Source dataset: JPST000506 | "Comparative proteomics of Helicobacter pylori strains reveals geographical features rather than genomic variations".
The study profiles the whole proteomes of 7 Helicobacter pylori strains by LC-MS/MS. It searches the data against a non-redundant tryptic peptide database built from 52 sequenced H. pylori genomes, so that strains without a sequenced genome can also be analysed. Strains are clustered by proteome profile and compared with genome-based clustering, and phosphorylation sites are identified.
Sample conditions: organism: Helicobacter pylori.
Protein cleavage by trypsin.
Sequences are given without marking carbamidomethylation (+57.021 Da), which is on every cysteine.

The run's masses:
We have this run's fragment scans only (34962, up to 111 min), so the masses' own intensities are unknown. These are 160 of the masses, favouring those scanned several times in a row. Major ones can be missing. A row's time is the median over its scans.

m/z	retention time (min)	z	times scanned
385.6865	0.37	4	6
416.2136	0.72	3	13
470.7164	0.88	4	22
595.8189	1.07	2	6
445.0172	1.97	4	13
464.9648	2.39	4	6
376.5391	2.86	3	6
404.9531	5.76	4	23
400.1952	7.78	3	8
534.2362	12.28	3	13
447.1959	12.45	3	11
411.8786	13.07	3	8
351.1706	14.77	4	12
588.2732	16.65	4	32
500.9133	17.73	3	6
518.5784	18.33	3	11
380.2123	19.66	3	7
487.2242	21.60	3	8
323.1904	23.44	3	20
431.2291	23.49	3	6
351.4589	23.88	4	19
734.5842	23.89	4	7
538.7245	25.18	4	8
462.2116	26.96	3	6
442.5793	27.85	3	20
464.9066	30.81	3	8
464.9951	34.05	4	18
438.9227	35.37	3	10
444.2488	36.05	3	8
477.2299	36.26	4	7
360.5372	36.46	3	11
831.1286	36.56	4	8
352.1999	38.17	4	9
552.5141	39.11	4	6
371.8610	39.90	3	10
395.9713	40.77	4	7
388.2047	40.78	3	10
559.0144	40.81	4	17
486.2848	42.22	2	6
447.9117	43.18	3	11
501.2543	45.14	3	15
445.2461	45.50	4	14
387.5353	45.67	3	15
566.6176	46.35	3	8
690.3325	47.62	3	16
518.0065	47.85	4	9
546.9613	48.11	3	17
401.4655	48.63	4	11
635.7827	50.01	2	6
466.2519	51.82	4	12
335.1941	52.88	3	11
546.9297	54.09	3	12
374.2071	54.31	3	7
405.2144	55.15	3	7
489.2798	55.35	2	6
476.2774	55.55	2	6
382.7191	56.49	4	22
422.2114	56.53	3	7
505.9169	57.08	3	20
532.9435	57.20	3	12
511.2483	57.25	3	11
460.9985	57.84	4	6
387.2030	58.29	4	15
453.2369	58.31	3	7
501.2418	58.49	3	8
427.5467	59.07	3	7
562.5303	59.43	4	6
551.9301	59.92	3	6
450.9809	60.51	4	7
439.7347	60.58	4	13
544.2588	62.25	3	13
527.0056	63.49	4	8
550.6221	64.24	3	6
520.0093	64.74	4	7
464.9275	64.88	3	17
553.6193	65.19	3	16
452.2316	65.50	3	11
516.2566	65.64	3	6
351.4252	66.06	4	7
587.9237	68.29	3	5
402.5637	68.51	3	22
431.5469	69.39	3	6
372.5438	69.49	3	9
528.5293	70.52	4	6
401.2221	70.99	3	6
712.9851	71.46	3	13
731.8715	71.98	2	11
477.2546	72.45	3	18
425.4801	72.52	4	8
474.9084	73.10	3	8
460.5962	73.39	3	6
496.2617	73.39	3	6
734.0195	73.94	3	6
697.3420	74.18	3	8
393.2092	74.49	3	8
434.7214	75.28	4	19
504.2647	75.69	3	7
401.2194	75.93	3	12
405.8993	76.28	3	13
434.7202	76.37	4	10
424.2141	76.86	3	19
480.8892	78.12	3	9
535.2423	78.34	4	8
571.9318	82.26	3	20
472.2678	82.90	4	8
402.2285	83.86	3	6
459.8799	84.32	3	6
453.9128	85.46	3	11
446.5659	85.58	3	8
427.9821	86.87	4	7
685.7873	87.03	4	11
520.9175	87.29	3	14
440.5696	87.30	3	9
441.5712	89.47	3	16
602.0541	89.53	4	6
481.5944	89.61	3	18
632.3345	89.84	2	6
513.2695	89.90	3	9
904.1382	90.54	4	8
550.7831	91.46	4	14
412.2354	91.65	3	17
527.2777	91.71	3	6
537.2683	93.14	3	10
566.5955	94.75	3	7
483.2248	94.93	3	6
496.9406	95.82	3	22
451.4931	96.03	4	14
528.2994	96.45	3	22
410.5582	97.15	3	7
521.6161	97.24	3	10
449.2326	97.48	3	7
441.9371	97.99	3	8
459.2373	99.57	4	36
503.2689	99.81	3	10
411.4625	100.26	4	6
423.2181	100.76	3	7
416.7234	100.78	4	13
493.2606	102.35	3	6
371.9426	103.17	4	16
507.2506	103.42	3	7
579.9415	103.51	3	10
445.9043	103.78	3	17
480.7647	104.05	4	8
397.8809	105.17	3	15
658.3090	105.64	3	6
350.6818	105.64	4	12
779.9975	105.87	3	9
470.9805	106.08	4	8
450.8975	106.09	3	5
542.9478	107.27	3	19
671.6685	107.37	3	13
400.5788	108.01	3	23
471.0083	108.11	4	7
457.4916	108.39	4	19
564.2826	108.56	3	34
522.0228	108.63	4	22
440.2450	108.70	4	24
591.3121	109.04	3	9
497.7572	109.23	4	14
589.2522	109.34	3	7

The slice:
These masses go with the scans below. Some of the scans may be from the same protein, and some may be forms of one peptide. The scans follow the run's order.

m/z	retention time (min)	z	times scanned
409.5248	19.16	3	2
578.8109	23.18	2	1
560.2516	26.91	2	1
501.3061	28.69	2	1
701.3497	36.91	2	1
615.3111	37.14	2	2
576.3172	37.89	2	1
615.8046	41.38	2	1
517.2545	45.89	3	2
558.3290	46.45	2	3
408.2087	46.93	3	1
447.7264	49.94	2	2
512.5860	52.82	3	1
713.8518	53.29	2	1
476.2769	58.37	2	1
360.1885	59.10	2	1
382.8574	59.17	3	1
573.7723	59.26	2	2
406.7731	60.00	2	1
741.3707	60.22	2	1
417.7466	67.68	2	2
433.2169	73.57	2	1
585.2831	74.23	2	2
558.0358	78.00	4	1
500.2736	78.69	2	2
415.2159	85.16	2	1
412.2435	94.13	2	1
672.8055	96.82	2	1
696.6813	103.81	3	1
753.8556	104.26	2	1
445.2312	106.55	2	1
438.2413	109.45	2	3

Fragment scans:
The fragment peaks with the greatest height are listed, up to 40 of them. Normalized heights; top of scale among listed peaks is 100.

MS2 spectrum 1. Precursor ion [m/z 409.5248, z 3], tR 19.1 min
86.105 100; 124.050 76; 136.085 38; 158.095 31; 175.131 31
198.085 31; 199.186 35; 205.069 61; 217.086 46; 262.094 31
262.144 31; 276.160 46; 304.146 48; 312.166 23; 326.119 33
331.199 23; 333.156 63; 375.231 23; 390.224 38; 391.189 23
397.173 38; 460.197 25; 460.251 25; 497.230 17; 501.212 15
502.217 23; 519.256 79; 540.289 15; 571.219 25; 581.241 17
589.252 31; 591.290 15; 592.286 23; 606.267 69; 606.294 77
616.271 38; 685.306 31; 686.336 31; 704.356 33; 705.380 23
Interpreted peaks:
- 158.10: y1-NH3
- 205.07: b2
- 262.09: b3
- 276.16: y2
- 390.22: y3
- 502.22: y4-NH3
- 519.26: y4
- 589.25: y5-NH3
- 606.29: y5
- 685.31: y6-H2O
- 686.34: y6-NH3
Peptide matches:
1. GM[Oxidation]GYVPSENTR, 99%
From: DNA-directed RNA polymerase subunit alpha (rpoA, Q9ZJT5)

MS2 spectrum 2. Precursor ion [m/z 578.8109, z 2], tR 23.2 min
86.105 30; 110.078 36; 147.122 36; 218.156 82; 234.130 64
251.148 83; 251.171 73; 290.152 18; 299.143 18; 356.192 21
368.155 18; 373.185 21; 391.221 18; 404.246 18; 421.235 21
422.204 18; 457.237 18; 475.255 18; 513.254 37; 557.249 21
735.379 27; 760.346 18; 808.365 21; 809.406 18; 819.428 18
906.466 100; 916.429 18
Interpreted peaks:
- 218.16: y2
- 251.15: b2
- 290.15: b6-H2O²⁺
- 299.14: b6²⁺
- 513.25: y10-H2O²⁺
- 735.38: b8-H2O
- 819.43: y8
- 906.47: y9
Peptide matches:
1. LHSTGTGVWAK, 90%
From: Arginine decarboxylase (AA973_04545, A0A1A9H900)

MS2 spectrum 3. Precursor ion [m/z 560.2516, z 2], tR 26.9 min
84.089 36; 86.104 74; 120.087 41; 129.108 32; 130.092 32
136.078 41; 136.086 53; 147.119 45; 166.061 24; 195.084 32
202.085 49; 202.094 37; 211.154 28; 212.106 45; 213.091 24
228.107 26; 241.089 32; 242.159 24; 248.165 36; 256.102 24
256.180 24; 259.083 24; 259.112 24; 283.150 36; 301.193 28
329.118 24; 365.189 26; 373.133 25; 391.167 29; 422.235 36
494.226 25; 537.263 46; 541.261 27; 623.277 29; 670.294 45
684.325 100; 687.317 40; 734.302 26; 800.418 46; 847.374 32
Interpreted peaks:
- 130.09: y1-NH3
- 136.08: immonium Y
- 147.12: y1
- 202.09: b2
- 248.17: y2
- 256.10: b3-NH3
- 422.24: y4
- 537.26: y5
- 684.33: y6
- 847.37: y7
Peptide matches:
1. SNAYFDSSTK, 99%
From: Glucose-6-phosphate isomerase (pgi, O25781)

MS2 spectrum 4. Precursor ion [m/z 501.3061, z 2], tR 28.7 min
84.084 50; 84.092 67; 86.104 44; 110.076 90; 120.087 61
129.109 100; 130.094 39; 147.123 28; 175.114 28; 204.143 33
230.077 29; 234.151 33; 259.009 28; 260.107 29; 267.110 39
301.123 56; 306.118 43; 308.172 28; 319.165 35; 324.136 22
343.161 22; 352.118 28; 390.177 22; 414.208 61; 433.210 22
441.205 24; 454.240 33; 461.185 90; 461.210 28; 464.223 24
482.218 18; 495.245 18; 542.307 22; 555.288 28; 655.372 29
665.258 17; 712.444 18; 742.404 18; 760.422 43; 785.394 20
Interpreted peaks:
- 234.15: y2
- 454.24: b4-NH3
- 542.31: b5
- 655.37: b6
- 742.40: y7-H2O
- 760.42: y7
Peptide matches:
1. KLNDALISK, 90%
From: Glycerol-3-phosphate dehydrogenase [NAD(P)+] (gpsA, O25614)

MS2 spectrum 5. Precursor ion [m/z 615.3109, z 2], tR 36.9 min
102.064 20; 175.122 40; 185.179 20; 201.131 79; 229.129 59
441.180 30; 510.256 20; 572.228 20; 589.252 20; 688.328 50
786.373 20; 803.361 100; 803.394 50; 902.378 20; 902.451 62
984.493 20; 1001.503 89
Interpreted peaks:
- 175.12: y1
- 201.13: a2
- 572.23: y5-NH3
- 589.25: y5
- 688.33: y6
- 803.36: y7
- 902.45: y8
- 984.49: y9-NH3
- 1001.50: y9
Peptide matches:
1. VEVVDVNNGER, 99%
From: Aspartate 1-decarboxylase (panD, A0A7K1NZQ8)

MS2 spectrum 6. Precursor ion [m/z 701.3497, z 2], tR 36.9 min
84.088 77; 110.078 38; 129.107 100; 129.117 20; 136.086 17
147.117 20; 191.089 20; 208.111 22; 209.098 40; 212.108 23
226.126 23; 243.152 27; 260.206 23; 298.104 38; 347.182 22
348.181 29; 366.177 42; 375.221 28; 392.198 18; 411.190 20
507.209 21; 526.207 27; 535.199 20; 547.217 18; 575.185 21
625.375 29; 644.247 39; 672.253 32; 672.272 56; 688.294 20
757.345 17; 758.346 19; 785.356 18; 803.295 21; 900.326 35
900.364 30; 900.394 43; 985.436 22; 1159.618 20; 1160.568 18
Interpreted peaks:
- 129.11: y1-H2O
- 147.12: y1
- 226.13: b2-NH3
- 243.15: b2
- 260.21: y2
- 375.22: y3
- 625.38: y5
- 1159.62: y10
Peptide matches:
1. KNPGGYCHIDLK, 90%
From: a variant or close relative of Peptide methionine sulfoxide reductase MsrA/MsrB (msrAB, O25011)

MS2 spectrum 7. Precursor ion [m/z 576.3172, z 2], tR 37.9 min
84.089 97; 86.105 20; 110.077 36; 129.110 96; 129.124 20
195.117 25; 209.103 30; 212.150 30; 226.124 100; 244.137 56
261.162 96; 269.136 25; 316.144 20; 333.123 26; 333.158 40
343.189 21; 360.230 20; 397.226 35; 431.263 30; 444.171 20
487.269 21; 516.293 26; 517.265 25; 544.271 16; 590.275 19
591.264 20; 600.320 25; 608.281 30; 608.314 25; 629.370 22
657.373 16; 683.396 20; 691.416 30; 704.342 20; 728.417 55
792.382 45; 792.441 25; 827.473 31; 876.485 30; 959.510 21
Interpreted peaks:
- 244.14: y2-NH3
- 261.16: y2
- 333.12: internal M[Oxidation]NA
- 333.16: internal NAF
- 343.19: y3-NH3
- 360.23: y3
- 397.23: b4-CH4SO
- 431.26: y4
- 590.28: b5-H2O
- 591.26: b5-NH3
- 608.28: b5
- 657.37: b6-CH4SO
- 691.42: y6
- 704.34: b6-NH3
- 728.42: b7-CH4SO
- 792.38: b7
- 827.47: b8-CH4SO
- 876.49: y8
Peptide matches:
1. KM[Oxidation]NAFLAVNK, 99%
From: Cytosol aminopeptidase (pepA, O25294)

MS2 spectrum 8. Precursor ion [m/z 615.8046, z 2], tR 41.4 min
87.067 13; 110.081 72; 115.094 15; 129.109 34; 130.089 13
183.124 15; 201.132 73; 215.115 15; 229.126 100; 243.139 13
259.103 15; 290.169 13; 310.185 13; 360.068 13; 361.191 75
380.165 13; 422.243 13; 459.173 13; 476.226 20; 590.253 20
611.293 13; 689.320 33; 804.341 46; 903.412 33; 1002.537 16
Relative to scan 5, the neutral mass is about 0.99 Da heavier. Shifted by that mass: that scan's y5 to 590.25, y6 to 689.32, y7 to 804.34.
Interpreted peaks:
- 229.13: b2
- 310.19: b3-H2O
- 361.19: y3
- 459.17: y4-NH3
- 476.23: y4
- 590.25: y5
- 689.32: y6
- 804.34: y7
- 903.41: y8
Peptide matches:
1. VEVVDVNN[Deamidated]GER, 98%
From: Aspartate 1-decarboxylase (panD, A0A7K1NZQ8)

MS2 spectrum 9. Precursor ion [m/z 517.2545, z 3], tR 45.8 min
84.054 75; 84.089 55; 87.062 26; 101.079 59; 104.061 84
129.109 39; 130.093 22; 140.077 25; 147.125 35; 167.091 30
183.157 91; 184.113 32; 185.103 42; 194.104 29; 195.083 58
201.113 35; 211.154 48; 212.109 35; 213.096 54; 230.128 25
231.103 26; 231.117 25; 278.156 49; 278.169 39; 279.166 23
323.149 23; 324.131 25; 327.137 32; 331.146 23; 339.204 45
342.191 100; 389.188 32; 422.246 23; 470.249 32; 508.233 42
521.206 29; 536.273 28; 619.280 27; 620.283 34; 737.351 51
Interpreted peaks:
- 201.11: a2
- 278.16: y2
- 339.20: internal PIQ
- 342.19: b3
- 389.19: y3-H2O
- 470.25: b4
- 508.23: y4
- 619.28: y5-NH3
- 737.35: y6
Peptide matches:
1. MPIQTNQTQTEMK, 90%
From: SPOR domain-containing protein (F7218_00255, A0A7K1NY59)

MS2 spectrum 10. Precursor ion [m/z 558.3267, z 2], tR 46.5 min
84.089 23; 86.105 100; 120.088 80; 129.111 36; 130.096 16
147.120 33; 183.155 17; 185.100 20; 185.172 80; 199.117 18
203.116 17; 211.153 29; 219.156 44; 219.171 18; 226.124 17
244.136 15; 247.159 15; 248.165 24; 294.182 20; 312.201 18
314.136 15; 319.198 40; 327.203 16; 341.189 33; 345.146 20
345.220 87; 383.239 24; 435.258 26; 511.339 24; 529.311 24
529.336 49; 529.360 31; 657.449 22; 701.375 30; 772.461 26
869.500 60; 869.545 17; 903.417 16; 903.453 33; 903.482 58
Interpreted peaks:
- 185.17: a2
- 248.17: y2
- 327.20: y3-H2O
- 345.15: internal TEN
- 345.22: y3
- 701.38: y6
- 903.48: y8
Peptide matches:
1. IVTTENLPTK, 90%
From: Bifunctional metallophosphatase/5'-nucleotidase (F7218_01840, A0A7K1NYW2)

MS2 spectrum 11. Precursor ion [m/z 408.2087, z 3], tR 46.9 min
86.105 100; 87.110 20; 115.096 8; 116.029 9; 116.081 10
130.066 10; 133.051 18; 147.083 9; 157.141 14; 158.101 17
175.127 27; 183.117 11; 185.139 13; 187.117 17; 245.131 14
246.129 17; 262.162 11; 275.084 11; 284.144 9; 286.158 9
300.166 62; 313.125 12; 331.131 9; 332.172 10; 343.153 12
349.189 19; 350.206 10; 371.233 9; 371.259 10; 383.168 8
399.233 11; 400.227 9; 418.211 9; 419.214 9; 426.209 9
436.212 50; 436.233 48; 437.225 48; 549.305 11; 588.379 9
Interpreted peaks:
- 157.14: a2
- 175.13: y1
- 245.13: y2-NH3
- 262.16: y2
- 300.17: b3
- 332.17: y6²⁺
- 349.19: y3
- 371.23: a4
- 399.23: b4
- 418.21: y4-H2O
- 436.21: y4
- 549.31: y5
Peptide matches:
1. IADVCNISSSR via the M+1 peak, 95%
From: Cytosol aminopeptidase (pepA, O25294)

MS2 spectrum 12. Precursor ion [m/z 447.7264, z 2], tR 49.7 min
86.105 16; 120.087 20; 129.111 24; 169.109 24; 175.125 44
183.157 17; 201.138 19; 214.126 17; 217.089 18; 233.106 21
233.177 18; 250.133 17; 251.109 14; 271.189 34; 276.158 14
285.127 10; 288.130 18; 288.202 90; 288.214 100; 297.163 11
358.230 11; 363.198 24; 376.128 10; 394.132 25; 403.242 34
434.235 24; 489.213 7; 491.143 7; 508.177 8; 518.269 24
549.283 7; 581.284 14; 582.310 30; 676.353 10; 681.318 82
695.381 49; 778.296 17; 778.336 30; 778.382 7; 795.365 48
Interpreted peaks:
- 175.13: y1
- 214.13: b2
- 271.19: y2-NH3
- 288.20: y2
- 394.13: internal YDD
- 403.24: y3
- 508.18: internal NYDD
- 518.27: y4
- 681.32: y5
- 778.34: y6-NH3
- 795.37: y6
Peptide matches:
1. VNYDDLR, 99%
From: Alpha-(1,3)-fucosyltransferase (fucTa, Q9L8S4)

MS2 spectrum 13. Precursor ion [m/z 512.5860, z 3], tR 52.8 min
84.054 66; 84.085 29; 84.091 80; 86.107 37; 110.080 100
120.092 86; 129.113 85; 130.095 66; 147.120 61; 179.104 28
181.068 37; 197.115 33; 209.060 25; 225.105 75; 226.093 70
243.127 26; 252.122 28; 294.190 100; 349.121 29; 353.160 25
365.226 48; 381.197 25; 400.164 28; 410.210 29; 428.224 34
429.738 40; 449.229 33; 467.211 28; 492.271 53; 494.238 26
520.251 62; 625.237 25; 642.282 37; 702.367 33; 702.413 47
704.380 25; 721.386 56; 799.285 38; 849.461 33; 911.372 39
Interpreted peaks:
- 225.11: b2-H2O
- 294.19: y2
- 353.16: b3-H2O
- 365.23: y3
- 429.74: y7²⁺
- 494.24: internal HNEI
- 704.38: y6-NH3
- 721.39: y6
- 911.37: b8-H2O
Peptide matches:
1. QNQGYSHNEIAFK, 90%
From: Carboxy-S-adenosyl-L-methionine synthase (cmoA, O25150)

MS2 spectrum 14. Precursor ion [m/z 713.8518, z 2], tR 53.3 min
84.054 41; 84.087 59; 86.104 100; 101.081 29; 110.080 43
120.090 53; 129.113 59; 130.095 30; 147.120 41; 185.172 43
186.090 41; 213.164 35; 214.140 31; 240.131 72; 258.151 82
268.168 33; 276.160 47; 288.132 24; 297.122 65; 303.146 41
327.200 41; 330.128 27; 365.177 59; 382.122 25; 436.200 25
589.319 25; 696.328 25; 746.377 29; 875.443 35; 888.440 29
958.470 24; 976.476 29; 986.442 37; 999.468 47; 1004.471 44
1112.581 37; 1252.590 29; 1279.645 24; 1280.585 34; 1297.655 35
Interpreted peaks:
- 129.11: immonium R
- 258.15: y2-H2O
- 276.16: y2
- 297.12: b3-H2O
- 365.18: b6-H2O²⁺
- 875.44: b7
- 976.48: a8
- 986.44: b8-H2O
- 999.47: y7
- 1004.47: b8
- 1112.58: y8
- 1252.59: a10
- 1279.65: y10-H2O
- 1280.59: b10
- 1297.66: y10
Peptide matches:
1. EGQIYRQEFEK, 99%
From: DNA gyrase subunit B (gyrB, P55992)

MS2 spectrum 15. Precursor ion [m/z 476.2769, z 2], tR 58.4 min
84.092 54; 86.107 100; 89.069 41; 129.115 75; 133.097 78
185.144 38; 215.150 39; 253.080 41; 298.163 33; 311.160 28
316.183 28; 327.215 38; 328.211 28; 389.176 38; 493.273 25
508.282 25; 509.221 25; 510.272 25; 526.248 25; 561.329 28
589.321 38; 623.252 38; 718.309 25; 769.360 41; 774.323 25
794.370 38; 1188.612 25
Interpreted peaks: nothing assigned
Peptide matches: no peptide assigned

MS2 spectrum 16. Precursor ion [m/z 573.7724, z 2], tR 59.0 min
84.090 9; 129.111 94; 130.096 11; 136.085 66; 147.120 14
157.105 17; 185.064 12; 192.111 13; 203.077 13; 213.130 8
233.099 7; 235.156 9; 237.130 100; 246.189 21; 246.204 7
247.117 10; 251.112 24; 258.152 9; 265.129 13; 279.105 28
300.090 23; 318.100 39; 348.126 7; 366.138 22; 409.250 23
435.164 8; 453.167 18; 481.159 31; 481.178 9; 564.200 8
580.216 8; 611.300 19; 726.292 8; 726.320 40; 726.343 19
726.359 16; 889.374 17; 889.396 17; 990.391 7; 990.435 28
Interpreted peaks:
- 246.19: y2
- 258.15: b3
- 409.25: y3
- 611.30: y5
- 726.32: y6
- 889.40: y7
- 990.44: y8
Peptide matches:
1. GVTYDSDYVK, 99%
From: NAD(P)H-flavin oxidoreductase (frp, A0A377RLW7)

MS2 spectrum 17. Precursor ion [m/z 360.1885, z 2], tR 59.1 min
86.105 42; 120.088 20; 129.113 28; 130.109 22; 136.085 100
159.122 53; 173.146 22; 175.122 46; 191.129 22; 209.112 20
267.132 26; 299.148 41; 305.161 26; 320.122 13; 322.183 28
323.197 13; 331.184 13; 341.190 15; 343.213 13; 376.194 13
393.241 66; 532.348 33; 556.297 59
Interpreted peaks: nothing assigned
Peptide matches: no peptide assigned

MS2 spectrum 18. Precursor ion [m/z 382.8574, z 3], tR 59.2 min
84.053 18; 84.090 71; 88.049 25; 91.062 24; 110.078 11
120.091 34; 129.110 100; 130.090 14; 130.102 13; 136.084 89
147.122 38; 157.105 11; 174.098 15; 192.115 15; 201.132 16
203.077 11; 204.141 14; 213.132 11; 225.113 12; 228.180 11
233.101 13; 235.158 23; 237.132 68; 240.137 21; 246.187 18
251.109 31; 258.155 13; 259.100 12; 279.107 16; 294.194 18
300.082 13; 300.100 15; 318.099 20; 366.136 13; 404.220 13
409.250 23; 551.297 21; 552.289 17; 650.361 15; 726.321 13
Same neutral mass as scan 16, in a different charge state and at about the same time. Recurring here: scan 16's y2, y3 and y6.
Interpreted peaks:
- 130.09: y1-NH3
- 240.14: b3-H2O
- 246.19: y2
- 409.25: y3
- 726.32: y6
Peptide matches:
1. GVTYDSDYVK, 90%
From: NAD(P)H-flavin oxidoreductase (frp, A0A377RLW7)

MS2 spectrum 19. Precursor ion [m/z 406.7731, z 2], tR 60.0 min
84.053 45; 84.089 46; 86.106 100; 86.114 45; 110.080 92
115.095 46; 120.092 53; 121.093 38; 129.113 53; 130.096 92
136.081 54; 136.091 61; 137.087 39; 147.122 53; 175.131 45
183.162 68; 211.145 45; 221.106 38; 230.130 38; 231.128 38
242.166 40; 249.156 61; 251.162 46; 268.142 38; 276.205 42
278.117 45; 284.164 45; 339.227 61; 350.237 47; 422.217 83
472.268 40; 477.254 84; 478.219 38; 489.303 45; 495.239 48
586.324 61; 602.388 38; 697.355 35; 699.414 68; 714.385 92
Interpreted peaks: nothing assigned
Peptide matches: no confident match

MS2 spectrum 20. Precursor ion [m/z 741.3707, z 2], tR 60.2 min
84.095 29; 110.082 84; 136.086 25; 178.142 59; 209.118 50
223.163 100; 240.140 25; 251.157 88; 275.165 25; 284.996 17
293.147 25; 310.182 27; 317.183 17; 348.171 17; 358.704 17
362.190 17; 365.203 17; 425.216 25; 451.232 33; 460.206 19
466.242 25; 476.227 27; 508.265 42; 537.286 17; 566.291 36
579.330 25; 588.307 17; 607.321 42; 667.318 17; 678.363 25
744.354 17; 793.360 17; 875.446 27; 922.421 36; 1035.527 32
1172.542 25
Interpreted peaks:
- 223.16: a2
- 251.16: b2
- 293.15: y2-NH3
- 310.18: y2
- 362.19: b3-H2O
- 365.20: internal QVH
- 425.22: y3
- 508.27: b4
- 579.33: a5
- 607.32: b5
- 667.32: y5
- 744.35: b6
- 875.45: y7
- 1172.54: b10
Peptide matches:
1. HIEQVHALEDYK, 99%
From: a variant or close relative of Dihydroorotate dehydrogenase (quinone) (pyrD, O25655)

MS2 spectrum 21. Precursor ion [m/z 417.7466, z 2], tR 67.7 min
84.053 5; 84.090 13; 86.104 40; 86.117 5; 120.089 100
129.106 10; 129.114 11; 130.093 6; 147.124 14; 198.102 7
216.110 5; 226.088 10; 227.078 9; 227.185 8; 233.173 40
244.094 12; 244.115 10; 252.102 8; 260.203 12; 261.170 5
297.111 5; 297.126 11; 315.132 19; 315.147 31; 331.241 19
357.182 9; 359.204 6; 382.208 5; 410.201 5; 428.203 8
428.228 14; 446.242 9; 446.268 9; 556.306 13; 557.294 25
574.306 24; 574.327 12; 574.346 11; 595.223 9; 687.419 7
Interpreted peaks:
- 129.11: y1-H2O
- 130.09: y1-NH3
- 233.17: a2
- 260.20: y2
- 261.17: b2
- 315.13: internal QDA
- 331.24: y3
- 357.18: internal IQD
- 428.23: internal IQDA
- 446.27: y4
- 556.31: y5-H2O
- 557.29: b5-H2O
- 574.33: y5
- 687.42: y6
Peptide matches:
1. FIQDALK, 99%
From: Succinyldiaminopimelate transaminase (HG562_03775, A0AAE7PJJ4)

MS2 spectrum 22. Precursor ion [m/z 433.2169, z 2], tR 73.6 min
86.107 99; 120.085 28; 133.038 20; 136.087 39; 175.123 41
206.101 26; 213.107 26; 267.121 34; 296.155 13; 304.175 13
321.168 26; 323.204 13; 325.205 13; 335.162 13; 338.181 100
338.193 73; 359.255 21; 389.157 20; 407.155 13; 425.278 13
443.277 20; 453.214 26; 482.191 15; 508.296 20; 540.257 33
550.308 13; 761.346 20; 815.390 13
Interpreted peaks:
- 175.12: y1
- 321.17: y2-NH3
- 338.18: y2
- 453.21: y3
- 540.26: y4
Peptide matches:
1. [Gln->pyro-Glu]-QTLSDYR, 99%
From: ATP-dependent zinc metalloprotease FtsH (ftsH, P71408)

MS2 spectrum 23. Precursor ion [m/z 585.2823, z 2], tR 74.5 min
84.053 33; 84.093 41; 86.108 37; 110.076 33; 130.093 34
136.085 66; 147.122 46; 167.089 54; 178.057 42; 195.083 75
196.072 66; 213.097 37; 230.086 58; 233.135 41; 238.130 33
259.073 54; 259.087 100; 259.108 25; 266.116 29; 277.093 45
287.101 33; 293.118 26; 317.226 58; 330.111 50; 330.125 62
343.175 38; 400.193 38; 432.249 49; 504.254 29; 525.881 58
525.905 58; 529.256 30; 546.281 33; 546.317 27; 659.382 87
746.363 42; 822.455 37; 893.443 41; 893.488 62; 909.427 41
Interpreted peaks:
- 130.09: y1-NH3
- 259.07: b2-H2O
- 277.09: b2
- 287.10: internal NDG
- 317.23: y3
- 330.11: b3-H2O
- 400.19: internal LNDG
- 432.25: y4
- 529.26: y5-NH3
- 546.28: y5
- 659.38: y6
- 822.46: y7
- 893.49: y8
Peptide matches:
1. EM[Oxidation]AYLNDGLK, 99%
From: DNA gyrase subunit B (gyrB, P55992)

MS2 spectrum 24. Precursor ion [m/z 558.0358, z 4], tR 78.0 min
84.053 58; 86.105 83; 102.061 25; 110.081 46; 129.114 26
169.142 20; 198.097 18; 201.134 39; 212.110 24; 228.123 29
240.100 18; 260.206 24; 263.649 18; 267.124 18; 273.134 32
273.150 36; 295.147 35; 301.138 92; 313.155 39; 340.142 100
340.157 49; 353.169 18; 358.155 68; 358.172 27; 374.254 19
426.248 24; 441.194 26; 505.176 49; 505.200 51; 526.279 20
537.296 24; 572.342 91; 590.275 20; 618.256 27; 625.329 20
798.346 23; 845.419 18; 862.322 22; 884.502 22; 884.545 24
Interpreted peaks:
- 260.21: y2
- 273.13: a2
- 301.14: b2
- 313.16: internal PTN
- 340.14: b3-H2O
- 340.16: internal QNP
- 358.16: b3
- 374.25: y3
- 441.19: b4-CH4SO
- 505.18: b4
- 505.20: internal M[Oxidation]LED
- 572.34: y5
- 590.28: a5
- 618.26: b5
- 625.33: internal PSKPTN
- 798.35: b7-CH4SO
- 862.32: b7
- 884.50: y8
Peptide matches:
1. HYGM[Oxidation]LEDIQQNPSKPTNLK, 65%
2. HYGM[Oxidation]LEDIQQNPSKPTNIK, 35%
From: 50S ribosomal protein L22 (NCTC13094_01091, A0A377RSZ9)

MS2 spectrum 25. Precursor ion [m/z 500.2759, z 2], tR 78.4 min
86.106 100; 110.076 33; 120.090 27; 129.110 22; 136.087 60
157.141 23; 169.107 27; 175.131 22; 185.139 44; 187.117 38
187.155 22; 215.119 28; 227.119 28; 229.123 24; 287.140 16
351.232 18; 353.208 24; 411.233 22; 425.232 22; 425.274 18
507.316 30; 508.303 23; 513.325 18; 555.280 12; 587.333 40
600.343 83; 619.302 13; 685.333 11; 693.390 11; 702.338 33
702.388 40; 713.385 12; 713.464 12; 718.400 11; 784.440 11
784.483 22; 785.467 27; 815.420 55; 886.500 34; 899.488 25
Interpreted peaks: nothing assigned
Peptide matches: no reliable match

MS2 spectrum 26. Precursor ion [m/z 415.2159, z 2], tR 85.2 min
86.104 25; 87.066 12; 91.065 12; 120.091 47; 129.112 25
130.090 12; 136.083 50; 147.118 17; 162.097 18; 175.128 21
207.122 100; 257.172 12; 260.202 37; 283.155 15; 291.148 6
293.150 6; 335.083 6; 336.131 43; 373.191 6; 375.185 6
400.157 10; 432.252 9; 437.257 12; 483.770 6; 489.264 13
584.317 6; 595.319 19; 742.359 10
Interpreted peaks:
- 130.09: y1-NH3
- 260.20: y2
- 432.25: y4
- 595.32: y5
Peptide matches:
1. SFYGDLK, 99%
From: ABC transporter ATP-binding protein (AA977_03485, A0A1A9HEN1)

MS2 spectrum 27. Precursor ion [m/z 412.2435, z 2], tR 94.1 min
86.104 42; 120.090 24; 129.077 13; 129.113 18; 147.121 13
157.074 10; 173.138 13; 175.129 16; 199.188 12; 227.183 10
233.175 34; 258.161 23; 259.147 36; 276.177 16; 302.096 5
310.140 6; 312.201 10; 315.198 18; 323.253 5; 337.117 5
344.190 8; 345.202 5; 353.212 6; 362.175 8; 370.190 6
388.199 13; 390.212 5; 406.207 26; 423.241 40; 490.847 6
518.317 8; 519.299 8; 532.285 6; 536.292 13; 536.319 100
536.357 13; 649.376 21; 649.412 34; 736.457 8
Interpreted peaks:
- 129.11: immonium R
- 175.13: y1
- 199.19: internal IL-CO
- 227.18: internal IL
- 258.16: y2-H2O
- 259.15: y2-NH3
- 276.18: y2
- 406.21: y3-NH3
- 423.24: y3
- 518.32: y4-H2O
- 519.30: y4-NH3
- 536.32: y4
- 649.38: b6
- 649.41: y5
- 736.46: y6
Peptide matches:
1. SSILFTR, 99%
From: Polyribonucleotide nucleotidyltransferase (pnp, A0AAE5U7U3)

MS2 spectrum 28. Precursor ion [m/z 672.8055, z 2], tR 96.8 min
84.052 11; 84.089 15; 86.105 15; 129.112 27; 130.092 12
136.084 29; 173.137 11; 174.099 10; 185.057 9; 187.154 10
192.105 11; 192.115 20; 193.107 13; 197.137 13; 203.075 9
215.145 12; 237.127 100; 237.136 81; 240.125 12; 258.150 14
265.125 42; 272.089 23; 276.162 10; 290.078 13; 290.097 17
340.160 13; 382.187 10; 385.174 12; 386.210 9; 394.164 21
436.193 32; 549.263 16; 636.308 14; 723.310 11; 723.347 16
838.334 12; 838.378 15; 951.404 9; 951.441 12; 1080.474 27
Interpreted peaks:
- 130.09: y1-NH3
- 237.13: a2
- 258.15: y2-H2O
- 265.13: b2
- 272.09: internal DSS-H2O
- 276.16: y2
- 290.10: internal DSS
- 394.16: b3
- 436.19: y3
- 549.26: y4
- 636.31: y5
- 723.35: y6
- 838.38: y7
- 951.44: y8
- 1080.47: y9
Peptide matches:
1. TYEIDSSLCEK, 99%
From: Ribosomal RNA small subunit methyltransferase A (rsmA, A0ABD7CDS3)

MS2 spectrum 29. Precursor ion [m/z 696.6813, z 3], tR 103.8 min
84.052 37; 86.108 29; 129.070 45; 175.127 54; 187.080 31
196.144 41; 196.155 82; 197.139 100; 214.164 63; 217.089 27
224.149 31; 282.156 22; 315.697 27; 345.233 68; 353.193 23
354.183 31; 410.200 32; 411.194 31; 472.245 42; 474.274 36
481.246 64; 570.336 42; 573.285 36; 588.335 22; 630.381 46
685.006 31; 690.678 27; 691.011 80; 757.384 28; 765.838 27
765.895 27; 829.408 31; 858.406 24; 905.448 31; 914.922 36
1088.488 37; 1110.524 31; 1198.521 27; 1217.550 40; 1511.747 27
Interpreted peaks:
- 315.70: y5²⁺
- 345.23: y3
- 353.19: b3-H2O
- 411.19: b4-NH3
- 472.25: y8-H2O²⁺
- 474.27: y4
- 481.25: y8²⁺
- 630.38: y5
- 690.68: precursor-H2O³⁺
- 691.01: precursor-NH3³⁺
- 757.38: b7
Peptide matches:
1. QIEGISEVRDESDREGIR, 90%
From: DNA gyrase subunit A (gyrA, A0A6S6PDX9)

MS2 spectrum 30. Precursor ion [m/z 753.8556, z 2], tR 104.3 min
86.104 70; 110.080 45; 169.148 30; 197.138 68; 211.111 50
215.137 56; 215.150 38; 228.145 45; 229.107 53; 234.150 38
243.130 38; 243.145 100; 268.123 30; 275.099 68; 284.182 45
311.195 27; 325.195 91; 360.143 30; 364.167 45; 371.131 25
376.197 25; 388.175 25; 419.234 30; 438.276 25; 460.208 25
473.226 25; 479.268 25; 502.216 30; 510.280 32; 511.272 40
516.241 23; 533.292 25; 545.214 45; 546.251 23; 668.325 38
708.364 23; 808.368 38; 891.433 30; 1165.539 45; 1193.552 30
Interpreted peaks:
- 215.14: a2
- 234.15: y2
- 243.13: b2
- 419.23: y4
- 502.22: b4
- 516.24: y5-NH3
- 533.29: y5
- 891.43: y8
- 1165.54: y10
Peptide matches:
1. LEVCNINMNNASK, 99%
From: ABC transporter ATP-binding protein (AA977_03485, A0A1A9HEN1)

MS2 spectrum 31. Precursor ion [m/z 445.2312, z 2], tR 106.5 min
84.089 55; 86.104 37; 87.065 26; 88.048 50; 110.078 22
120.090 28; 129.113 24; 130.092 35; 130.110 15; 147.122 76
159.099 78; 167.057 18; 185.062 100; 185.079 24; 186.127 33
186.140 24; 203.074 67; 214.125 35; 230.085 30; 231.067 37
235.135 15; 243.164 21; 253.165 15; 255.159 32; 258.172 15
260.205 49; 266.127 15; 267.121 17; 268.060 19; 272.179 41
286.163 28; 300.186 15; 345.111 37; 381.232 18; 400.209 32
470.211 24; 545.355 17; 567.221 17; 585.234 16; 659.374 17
Interpreted peaks: nothing assigned
Peptide matches: not identified

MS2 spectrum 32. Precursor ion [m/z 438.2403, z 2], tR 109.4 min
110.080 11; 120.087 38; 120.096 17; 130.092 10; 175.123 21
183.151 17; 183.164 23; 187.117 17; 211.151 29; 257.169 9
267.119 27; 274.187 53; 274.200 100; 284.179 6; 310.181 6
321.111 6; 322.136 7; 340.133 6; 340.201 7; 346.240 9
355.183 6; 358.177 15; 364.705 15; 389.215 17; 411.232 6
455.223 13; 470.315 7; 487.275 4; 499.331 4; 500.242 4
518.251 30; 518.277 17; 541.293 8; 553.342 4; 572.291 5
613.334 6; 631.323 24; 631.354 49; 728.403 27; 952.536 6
Interpreted peaks:
- 175.12: y1
- 257.17: y2-NH3
- 274.19: y2
- 340.20: b3-H2O
- 364.71: y6²⁺
- 389.22: y3
- 455.22: internal PLED
- 487.28: b4
- 500.24: y4-H2O
- 518.25: y4
- 613.33: y5-H2O
- 631.35: y5
- 728.40: y6
Peptide matches:
1. FPLEDVR, 99%
From: DNA gyrase subunit A (gyrA, A0A6S6PDX9)

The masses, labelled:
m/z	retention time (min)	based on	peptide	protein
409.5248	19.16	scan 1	GM[Oxidation]GYVPSENTR	rpoA
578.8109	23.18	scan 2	LHSTGTGVWAK	Arginine decarboxylase (A0A1A9H900)
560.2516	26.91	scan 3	SNAYFDSSTK	pgi
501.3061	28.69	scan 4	KLNDALISK	gpsA
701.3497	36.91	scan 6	KNPGGYCHIDLK	a variant or close relative of msrAB
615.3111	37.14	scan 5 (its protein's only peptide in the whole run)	VEVVDVNNGER	panD (rests on one peptide)
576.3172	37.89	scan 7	KM[Oxidation]NAFLAVNK	pepA
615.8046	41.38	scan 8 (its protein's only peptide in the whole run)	VEVVDVNN[Deamidated]GER	panD (rests on one peptide)
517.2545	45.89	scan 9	MPIQTNQTQTEMK	SPOR domain-containing protein (A0A7K1NY59)
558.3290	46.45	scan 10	IVTTENLPTK	Bifunctional metallophosphatase/5'-nucleotidase (A0A7K1NYW2)
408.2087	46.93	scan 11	IADVCNISSSR via the M+1 peak	pepA
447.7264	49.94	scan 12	VNYDDLR	fucTa
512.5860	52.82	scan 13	QNQGYSHNEIAFK	cmoA
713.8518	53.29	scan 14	EGQIYRQEFEK	gyrB
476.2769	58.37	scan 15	no label	-
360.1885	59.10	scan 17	no label	-
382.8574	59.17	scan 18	GVTYDSDYVK	frp
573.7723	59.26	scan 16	GVTYDSDYVK	frp
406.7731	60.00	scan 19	no label	-
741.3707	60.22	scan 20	HIEQVHALEDYK	a variant or close relative of pyrD
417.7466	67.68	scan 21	FIQDALK	Succinyldiaminopimelate transaminase (A0AAE7PJJ4)
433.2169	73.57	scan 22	[Gln->pyro-Glu]-QTLSDYR	ftsH
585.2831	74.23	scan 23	EM[Oxidation]AYLNDGLK	gyrB
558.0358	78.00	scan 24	HYGM[Oxidation]LEDIQQNPSKPTNLK (I or L uncertain)	50S ribosomal protein L22 (A0A377RSZ9)
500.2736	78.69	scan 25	no label	-
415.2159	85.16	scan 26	SFYGDLK	ABC transporter ATP-binding protein (A0A1A9HEN1)
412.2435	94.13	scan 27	SSILFTR	pnp
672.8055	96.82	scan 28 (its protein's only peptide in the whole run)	TYEIDSSLCEK	rsmA (rests on one peptide)
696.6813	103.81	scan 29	QIEGISEVRDESDREGIR	gyrA
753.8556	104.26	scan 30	LEVCNINMNNASK	ABC transporter ATP-binding protein (A0A1A9HEN1)
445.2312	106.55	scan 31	no label	-
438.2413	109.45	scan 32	FPLEDVR	gyrA

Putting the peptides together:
- Scans 7 and 11: 2 peptides of Cytosol aminopeptidase (pepA, O25294). These scans cover residues 220-229 and 422-432 of its 496 residues.
- Scans 14 and 23: 2 peptides of DNA gyrase subunit B (gyrB, P55992). These scans cover residues 135-145 and 193-202 of its 773 residues.
- Scans 26 and 30: 2 peptides of ABC transporter ATP-binding protein (AA977_03485, A0A1A9HEN1). These scans cover residues 50-56 and 62-74 of its 223 residues.
- Scans 29 and 32: 2 peptides of DNA gyrase subunit A (gyrA, A0A6S6PDX9). These scans cover residues 287-304 and 675-681 of its 827 residues.